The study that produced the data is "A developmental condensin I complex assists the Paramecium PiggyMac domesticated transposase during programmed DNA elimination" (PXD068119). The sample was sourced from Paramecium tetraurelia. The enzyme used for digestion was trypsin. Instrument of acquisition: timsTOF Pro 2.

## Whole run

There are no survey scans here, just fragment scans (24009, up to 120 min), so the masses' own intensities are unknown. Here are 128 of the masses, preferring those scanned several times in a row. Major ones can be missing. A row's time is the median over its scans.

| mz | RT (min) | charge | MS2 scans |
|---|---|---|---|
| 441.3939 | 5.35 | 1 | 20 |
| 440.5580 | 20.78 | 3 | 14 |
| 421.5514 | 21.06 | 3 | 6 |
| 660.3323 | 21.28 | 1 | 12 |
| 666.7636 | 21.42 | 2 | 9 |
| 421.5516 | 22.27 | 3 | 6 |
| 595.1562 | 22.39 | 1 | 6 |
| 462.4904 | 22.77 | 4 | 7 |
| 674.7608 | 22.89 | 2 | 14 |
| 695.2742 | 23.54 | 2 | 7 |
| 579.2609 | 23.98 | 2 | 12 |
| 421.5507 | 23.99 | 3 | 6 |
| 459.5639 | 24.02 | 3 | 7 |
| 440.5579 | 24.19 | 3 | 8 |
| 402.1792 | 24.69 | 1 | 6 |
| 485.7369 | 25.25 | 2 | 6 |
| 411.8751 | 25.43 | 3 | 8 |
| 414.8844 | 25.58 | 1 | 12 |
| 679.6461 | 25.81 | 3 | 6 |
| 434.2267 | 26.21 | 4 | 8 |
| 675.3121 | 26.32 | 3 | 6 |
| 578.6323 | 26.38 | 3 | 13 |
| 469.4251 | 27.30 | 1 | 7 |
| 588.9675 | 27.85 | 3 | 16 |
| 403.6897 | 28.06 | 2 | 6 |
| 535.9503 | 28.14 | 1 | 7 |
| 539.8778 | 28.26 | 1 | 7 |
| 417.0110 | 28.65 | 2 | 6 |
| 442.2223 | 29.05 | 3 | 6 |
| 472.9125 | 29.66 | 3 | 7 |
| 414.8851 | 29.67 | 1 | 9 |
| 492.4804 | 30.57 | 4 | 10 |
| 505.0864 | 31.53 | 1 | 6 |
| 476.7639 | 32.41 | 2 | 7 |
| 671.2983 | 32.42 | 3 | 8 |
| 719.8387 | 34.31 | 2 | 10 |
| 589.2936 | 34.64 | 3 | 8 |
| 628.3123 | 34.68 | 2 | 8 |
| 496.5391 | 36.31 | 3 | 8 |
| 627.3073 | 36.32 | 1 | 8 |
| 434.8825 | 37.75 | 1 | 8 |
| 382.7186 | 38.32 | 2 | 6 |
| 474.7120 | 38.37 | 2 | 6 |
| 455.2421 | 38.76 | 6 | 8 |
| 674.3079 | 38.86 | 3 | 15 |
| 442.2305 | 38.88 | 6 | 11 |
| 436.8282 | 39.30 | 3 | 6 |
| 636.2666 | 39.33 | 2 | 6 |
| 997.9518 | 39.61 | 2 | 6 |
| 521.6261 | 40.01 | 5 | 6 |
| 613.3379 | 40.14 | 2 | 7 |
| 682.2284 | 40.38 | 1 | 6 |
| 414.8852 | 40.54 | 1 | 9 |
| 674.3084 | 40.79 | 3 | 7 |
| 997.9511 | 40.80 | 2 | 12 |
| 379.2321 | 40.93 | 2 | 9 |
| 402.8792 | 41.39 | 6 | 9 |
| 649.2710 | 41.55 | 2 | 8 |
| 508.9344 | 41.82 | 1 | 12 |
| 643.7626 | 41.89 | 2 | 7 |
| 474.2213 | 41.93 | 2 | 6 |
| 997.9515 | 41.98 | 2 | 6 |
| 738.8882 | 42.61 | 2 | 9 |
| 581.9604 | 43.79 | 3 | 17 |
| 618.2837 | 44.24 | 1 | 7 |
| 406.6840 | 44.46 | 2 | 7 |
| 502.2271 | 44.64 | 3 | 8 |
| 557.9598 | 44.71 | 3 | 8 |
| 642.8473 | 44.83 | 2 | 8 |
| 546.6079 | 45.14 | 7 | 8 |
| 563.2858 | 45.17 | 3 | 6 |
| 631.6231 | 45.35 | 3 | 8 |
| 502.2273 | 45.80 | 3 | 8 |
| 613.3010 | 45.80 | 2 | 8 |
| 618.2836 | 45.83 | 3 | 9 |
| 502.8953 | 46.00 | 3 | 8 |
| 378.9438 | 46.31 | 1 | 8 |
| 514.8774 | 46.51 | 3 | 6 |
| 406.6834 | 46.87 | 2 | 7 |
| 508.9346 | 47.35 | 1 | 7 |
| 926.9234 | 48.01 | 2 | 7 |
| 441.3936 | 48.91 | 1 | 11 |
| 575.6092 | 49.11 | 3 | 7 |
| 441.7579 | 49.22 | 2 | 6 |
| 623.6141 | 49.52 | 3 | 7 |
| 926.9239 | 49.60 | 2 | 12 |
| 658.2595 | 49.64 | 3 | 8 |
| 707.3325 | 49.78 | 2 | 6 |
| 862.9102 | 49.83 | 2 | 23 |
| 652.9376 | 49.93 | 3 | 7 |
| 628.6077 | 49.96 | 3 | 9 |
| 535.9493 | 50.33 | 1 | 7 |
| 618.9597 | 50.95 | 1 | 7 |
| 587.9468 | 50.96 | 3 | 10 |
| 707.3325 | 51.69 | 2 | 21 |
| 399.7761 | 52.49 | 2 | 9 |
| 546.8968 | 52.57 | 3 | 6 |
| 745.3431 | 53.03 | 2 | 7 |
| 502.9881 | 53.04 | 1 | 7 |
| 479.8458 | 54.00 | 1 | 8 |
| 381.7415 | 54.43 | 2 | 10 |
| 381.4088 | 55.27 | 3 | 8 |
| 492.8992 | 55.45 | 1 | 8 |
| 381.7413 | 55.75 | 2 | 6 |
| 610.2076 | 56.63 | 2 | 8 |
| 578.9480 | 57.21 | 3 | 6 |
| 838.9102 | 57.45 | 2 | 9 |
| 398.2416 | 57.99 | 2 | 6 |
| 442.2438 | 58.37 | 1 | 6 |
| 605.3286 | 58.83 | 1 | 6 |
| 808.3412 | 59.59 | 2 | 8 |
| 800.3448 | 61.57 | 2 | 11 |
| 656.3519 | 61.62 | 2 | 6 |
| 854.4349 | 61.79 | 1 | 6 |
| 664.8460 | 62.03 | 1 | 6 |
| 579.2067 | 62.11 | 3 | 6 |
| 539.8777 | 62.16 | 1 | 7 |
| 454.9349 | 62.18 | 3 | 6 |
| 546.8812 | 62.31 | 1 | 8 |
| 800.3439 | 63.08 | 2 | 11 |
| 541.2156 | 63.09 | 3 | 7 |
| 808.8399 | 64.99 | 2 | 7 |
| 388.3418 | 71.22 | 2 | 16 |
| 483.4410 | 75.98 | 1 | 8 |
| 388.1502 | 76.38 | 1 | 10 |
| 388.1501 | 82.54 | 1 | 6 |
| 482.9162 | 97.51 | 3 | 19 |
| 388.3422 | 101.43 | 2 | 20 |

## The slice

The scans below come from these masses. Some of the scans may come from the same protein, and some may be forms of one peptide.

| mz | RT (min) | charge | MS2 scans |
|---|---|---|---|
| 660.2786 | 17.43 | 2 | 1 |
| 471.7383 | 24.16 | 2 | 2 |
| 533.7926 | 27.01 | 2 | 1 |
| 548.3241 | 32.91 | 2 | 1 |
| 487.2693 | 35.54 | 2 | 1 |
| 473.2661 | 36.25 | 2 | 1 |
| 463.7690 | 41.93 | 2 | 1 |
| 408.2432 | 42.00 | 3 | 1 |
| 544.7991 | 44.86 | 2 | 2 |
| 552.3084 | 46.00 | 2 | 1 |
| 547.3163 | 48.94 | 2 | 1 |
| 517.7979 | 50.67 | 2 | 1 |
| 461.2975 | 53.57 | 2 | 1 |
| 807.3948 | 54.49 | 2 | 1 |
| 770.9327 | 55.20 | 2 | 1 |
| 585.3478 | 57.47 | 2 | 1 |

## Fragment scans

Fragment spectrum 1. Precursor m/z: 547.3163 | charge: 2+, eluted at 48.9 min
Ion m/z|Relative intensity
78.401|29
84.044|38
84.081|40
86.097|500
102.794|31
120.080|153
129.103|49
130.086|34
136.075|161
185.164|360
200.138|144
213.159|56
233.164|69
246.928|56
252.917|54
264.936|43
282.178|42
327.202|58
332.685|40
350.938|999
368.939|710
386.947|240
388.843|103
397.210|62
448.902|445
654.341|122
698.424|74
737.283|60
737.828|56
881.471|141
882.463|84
Hits: {"LVNIGSISYK": 0.90}
Protein: NADH-ubiquinone oxidoreductase 49 kDa subunit (NAD7, P15689)
Matched peaks:
m/z 84.08: imm. K-NH3
m/z 86.10: imm. L/I
m/z 129.10: y1-H2O
m/z 130.09: y1-NH3
m/z 136.08: imm. Y
m/z 185.16: a2
m/z 213.16: b2
m/z 327.20: b3
m/z 397.21: y3
m/z 654.34: y6
m/z 881.47: y8

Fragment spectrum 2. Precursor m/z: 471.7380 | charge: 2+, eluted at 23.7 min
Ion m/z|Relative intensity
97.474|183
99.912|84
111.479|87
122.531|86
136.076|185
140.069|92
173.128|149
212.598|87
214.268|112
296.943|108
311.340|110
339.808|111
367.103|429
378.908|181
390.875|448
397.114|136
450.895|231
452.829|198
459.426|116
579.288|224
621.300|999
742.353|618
Hits: {"ISYQEFR": 0.55}
Protein: VHS domain-containing protein (GSPATT00036068001, A0C820), if the peptide is right
Matched peaks:
m/z 136.08: imm. Y
m/z 173.13: a2
m/z 579.29: y4
m/z 621.30: b5
m/z 742.35: y5

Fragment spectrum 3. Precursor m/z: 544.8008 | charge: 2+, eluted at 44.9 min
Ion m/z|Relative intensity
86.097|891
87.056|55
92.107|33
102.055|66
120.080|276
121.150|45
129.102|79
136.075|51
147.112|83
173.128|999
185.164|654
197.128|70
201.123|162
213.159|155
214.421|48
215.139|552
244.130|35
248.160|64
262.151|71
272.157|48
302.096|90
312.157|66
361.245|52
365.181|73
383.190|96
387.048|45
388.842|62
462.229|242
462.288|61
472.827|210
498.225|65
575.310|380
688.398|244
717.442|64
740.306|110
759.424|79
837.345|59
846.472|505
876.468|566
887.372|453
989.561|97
Hits: {"EISAILAESR": 0.99}
Protein: Prohibitin (GSPATT00000956001, A0CKC6)
Matched peaks:
m/z 86.10: imm. L/I
m/z 102.06: a1
m/z 215.14: a2
m/z 262.15: y2
m/z 272.16: int. ISA
m/z 312.16: b3-H2O
m/z 383.19: b4-H2O
m/z 462.23: y4
m/z 575.31: y5
m/z 688.40: y6
m/z 759.42: y7
m/z 846.47: y8

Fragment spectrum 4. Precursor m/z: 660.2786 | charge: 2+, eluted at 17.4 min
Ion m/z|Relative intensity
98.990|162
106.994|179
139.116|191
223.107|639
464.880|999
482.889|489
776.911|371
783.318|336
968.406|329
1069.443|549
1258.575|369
Hits: {"SYTGQAGDSYDR": 0.90}
Protein: NADH-ubiquinone oxidoreductase 49 kDa subunit (NAD7, P15689)
Matched peaks:
m/z 223.11: a2
m/z 783.32: y7
m/z 968.41: y9
m/z 1069.44: y10

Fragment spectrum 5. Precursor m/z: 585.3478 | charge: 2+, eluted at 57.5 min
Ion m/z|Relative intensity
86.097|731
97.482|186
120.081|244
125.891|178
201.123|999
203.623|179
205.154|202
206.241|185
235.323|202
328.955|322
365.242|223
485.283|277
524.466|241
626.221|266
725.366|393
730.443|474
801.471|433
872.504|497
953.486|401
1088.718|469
Hits: {"LSPAATDLILR": 0.90}
Protein: non-specific serine/threonine protein kinase (GSPATT00013928001, A0D631)
Matched peaks:
m/z 86.10: imm. L/I
m/z 201.12: b2
m/z 485.28: y9^2+
m/z 730.44: y6
m/z 801.47: y7
m/z 872.50: y8

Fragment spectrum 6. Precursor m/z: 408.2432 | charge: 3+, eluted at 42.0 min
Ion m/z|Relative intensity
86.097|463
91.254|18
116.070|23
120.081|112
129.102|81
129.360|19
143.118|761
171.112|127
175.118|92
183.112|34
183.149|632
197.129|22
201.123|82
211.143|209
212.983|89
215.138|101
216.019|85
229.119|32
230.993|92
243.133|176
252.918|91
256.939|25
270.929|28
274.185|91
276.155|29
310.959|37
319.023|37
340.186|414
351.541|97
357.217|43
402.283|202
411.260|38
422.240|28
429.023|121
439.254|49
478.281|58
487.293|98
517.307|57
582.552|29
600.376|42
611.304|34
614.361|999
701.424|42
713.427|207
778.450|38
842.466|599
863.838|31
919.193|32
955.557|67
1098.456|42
Hits: {"GIPIEVPDKVR": 0.99}
Protein: 40S ribosomal protein S3 (GSPATT00020144001, A0DTU4)
Matched peaks:
m/z 86.10: imm. L/I
m/z 143.12: a2
m/z 171.11: b2
m/z 175.12: y1
m/z 183.15: int. IP-CO
m/z 197.13: int. VP
m/z 201.12: int. EV-CO
m/z 211.14: int. IP
m/z 215.14: int. IE-CO
m/z 229.12: int. EV
m/z 243.13: int. IE
m/z 274.19: y2
m/z 340.19: int. PIE
m/z 351.54: y9^3+
m/z 357.22: y6^2+
m/z 402.28: y3
m/z 439.25: int. PIEV
m/z 478.28: y8^2+
m/z 517.31: y4
m/z 614.36: y5
m/z 713.43: y6
m/z 842.47: y7
m/z 955.56: y8

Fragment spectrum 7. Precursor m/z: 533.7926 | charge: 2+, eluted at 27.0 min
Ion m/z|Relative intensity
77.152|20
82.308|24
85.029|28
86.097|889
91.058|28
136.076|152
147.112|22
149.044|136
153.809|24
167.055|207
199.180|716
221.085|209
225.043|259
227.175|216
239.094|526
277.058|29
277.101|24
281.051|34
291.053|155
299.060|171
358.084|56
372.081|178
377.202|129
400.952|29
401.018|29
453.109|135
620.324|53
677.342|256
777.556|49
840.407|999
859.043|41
Hits: {"IIYGGSVTEK": 0.99}
Protein: Triosephosphate isomerase (GSPATT00035829001, A0C7D2)
Matched peaks:
m/z 86.10: imm. L/I
m/z 136.08: imm. Y
m/z 147.11: y1
m/z 199.18: a2
m/z 227.18: b2
m/z 377.20: y3
m/z 620.32: y6
m/z 677.34: y7
m/z 840.41: y8

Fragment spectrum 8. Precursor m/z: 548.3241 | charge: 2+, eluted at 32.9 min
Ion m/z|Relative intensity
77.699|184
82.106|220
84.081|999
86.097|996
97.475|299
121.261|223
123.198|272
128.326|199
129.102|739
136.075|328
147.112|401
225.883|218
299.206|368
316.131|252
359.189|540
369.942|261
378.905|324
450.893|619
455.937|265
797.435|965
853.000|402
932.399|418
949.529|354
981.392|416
Hits: {"KGIPIEVPDK": 0.90}
Protein: 40S ribosomal protein S3 (GSPATT00020144001, A0DTU4)
Matched peaks:
m/z 84.08: imm. K-NH3
m/z 86.10: imm. L/I
m/z 129.10: y1-H2O
m/z 147.11: y1
m/z 299.21: b3
m/z 359.19: y3
m/z 797.44: y7
m/z 949.53: b9

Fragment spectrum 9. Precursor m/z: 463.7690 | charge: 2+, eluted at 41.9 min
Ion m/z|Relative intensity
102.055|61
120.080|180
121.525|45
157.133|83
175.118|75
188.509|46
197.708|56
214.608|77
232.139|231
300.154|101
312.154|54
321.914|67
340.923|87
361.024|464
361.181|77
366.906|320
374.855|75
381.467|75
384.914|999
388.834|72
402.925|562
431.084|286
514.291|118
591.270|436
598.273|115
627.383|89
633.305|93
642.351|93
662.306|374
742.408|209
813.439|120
Hits: {"IADIPLER": 0.90}
Protein: Uncharacterized protein (GSPATT00017485001, A0DJC4)
Matched peaks:
m/z 102.06: imm. E
m/z 157.13: a2
m/z 175.12: y1
m/z 300.15: b3
m/z 514.29: y4
m/z 627.38: y5
m/z 742.41: y6
m/z 813.44: y7

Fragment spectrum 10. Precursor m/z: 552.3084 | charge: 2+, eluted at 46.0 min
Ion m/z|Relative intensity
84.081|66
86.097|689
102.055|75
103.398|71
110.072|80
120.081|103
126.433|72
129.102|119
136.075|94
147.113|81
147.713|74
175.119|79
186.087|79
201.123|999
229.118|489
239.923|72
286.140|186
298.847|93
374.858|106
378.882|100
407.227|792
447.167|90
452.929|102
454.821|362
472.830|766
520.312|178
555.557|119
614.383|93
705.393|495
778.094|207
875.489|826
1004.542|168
Hits: {"VEGLGQLPYK": 0.99}
Protein: T-complex protein 1 subunit gamma (GSPATT00026308001, A0EF94)
Matched peaks:
m/z 84.08: imm. K-NH3
m/z 86.10: imm. L/I
m/z 102.06: imm. E
m/z 129.10: y1-H2O
m/z 136.08: imm. Y
m/z 147.11: y1
m/z 186.09: int. GQ
m/z 201.12: a2
m/z 229.12: b2
m/z 286.14: b3
m/z 407.23: y3
m/z 520.31: y4
m/z 705.39: y6
m/z 1004.54: y9

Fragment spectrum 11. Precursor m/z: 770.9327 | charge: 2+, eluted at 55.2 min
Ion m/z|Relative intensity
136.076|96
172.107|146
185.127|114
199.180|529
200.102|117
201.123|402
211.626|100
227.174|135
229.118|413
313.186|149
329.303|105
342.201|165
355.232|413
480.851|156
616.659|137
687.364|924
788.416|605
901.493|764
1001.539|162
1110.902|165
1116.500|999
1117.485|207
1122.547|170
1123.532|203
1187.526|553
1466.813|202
Hits: {"EVLAQVITPVQDTK": 0.90}
Protein: Fumarylacetoacetase (GSPATT00029655001, A0BKF7)
Matched peaks:
m/z 172.11: int. AQ-CO
m/z 185.13: int. LA
m/z 200.10: int. AQ
m/z 201.12: a2
m/z 229.12: b2
m/z 313.19: int. LAQ
m/z 342.20: b3
m/z 687.36: y6
m/z 788.42: y7
m/z 901.49: y8

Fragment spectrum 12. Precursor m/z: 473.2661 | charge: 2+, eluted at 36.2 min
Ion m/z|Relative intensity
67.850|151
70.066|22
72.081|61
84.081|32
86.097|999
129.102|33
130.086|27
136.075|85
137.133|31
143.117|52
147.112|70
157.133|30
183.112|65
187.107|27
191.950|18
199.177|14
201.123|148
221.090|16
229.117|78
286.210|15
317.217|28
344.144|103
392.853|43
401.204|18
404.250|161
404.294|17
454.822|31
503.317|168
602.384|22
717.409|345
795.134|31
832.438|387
Hits: {"IDDVVSGIK": 0.99}
Protein: T-complex protein 1 subunit gamma (GSPATT00026308001, A0EF94)
Matched peaks:
m/z 72.08: imm. V
m/z 84.08: imm. K-NH3
m/z 86.10: imm. L/I
m/z 129.10: y1-H2O
m/z 130.09: y1-NH3
m/z 147.11: y1
m/z 187.11: int. VS
m/z 201.12: a2
m/z 229.12: b2
m/z 317.22: y3
m/z 344.14: b3
m/z 401.20: int. DVVS
m/z 404.25: y4
m/z 503.32: y5
m/z 602.38: y6
m/z 717.41: y7
m/z 832.44: y8

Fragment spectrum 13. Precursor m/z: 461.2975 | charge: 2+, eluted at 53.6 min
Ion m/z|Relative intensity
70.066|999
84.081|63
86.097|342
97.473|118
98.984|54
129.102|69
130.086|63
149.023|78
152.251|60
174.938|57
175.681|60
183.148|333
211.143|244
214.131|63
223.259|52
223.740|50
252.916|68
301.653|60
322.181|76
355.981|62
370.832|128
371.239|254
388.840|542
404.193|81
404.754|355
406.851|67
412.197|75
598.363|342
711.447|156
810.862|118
Hits: {"LPINIPVR": 0.95}
Protein: Uncharacterized protein (GSPATT00020027001, A0DTH9)
Matched peaks:
m/z 70.07: imm. P
m/z 86.10: imm. L/I
m/z 183.15: a2
m/z 211.14: b2
m/z 371.24: y3
m/z 404.75: y7^2+
m/z 598.36: y5
m/z 711.45: y6

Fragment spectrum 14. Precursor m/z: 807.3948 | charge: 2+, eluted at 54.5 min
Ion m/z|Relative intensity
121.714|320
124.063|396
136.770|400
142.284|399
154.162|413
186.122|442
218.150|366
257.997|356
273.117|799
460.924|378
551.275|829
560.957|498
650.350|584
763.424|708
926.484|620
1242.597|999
Hits: {"SANVDNSYIVFGEAK": 0.99}
Protein: NAC-A/B domain-containing protein (GSPATT00001747001, A0D6N9)
Matched peaks:
m/z 218.15: y2
m/z 273.12: b3
m/z 551.28: y5
m/z 650.35: y6
m/z 763.42: y7
m/z 926.48: y8
m/z 1242.60: y11

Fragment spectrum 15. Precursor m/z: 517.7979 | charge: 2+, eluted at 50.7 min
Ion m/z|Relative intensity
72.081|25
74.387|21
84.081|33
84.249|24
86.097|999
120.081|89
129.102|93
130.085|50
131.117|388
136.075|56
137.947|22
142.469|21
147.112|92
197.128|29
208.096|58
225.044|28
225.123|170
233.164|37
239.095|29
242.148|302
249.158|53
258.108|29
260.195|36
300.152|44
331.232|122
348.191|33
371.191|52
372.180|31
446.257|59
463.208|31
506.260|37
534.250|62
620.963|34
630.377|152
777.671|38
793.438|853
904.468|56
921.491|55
Hits: {"LQYLADALK": 0.99}
Protein: NADH-ubiquinone oxidoreductase chain 1 (ND1, P05513)
Matched peaks:
m/z 84.08: imm. K-NH3
m/z 86.10: imm. L/I
m/z 129.10: y1-H2O
m/z 130.09: y1-NH3
m/z 136.08: imm. Y
m/z 147.11: y1
m/z 225.12: b2-NH3
m/z 242.15: b2
m/z 258.11: int. ADA
m/z 260.20: y2
m/z 300.15: int. LAD
m/z 331.23: y3
m/z 348.19: int. YLA
m/z 371.19: int. LADA
m/z 446.26: y4
m/z 630.38: y6
m/z 793.44: y7
m/z 904.47: y8-NH3
m/z 921.49: y8

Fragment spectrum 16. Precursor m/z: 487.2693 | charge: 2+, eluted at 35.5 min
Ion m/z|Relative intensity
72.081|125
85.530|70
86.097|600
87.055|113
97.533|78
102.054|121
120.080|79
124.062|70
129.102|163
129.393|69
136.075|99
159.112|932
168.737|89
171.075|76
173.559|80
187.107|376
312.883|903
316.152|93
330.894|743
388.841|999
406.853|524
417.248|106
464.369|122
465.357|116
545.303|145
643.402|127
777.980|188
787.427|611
Hits: {"SVELQELR": 0.60}
Protein: Uncharacterized protein (GSPATT00005775001, A0BVG2), if the peptide is right
Matched peaks:
m/z 72.08: imm. V
m/z 86.10: imm. L/I
m/z 102.05: imm. E
m/z 159.11: a2
m/z 187.11: b2
m/z 316.15: b3
m/z 417.25: y3
m/z 545.30: y4
m/z 787.43: y6

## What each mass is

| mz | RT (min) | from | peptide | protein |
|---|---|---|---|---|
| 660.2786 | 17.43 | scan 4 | SYTGQAGDSYDR | NAD7 |
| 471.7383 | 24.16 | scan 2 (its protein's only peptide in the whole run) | ISYQEFR (uncertain) | VHS domain-containing protein (A0C820), if the peptide is right (rests on one peptide) |
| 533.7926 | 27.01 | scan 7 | IIYGGSVTEK | Triosephosphate isomerase (A0C7D2) |
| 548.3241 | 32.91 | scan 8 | KGIPIEVPDK | 40S ribosomal protein S3 (A0DTU4) |
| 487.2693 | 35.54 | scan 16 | SVELQELR (uncertain) | Uncharacterized protein (A0BVG2), if the peptide is right |
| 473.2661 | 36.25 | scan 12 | IDDVVSGIK | T-complex protein 1 subunit gamma (A0EF94) |
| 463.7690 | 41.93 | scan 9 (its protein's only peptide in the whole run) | IADIPLER | Uncharacterized protein (A0DJC4) (rests on one peptide) |
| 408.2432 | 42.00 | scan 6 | GIPIEVPDKVR | 40S ribosomal protein S3 (A0DTU4) |
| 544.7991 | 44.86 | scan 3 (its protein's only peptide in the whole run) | EISAILAESR | Prohibitin (A0CKC6) (rests on one peptide) |
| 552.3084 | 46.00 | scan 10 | VEGLGQLPYK | T-complex protein 1 subunit gamma (A0EF94) |
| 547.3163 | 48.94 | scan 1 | LVNIGSISYK | NAD7 |
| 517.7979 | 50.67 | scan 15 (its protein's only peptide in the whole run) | LQYLADALK | ND1 (rests on one peptide) |
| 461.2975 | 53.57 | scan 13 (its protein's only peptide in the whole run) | LPINIPVR | Uncharacterized protein (A0DTH9) (rests on one peptide) |
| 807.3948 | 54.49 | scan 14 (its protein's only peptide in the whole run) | SANVDNSYIVFGEAK | NAC-A/B domain-containing protein (A0D6N9) (rests on one peptide) |
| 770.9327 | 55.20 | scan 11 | EVLAQVITPVQDTK | Fumarylacetoacetase (A0BKF7) |
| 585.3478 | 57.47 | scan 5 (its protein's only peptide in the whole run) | LSPAATDLILR | non-specific serine/threonine protein kinase (A0D631) (rests on one peptide) |

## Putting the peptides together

- Scans 1 and 4: 2 peptides of NADH-ubiquinone oxidoreductase 49 kDa subunit (NAD7, P15689). These scans cover residues 198-207 and 246-257 of its 400 residues.
- Scans 6 and 8: 2 peptides of 40S ribosomal protein S3 (GSPATT00020144001, A0DTU4). These scans cover residues 200-211 of its 230 residues.
- Scans 10 and 12: 2 peptides of T-complex protein 1 subunit gamma (GSPATT00026308001, A0EF94). These scans cover residues 429-438 and 519-527 of its 551 residues.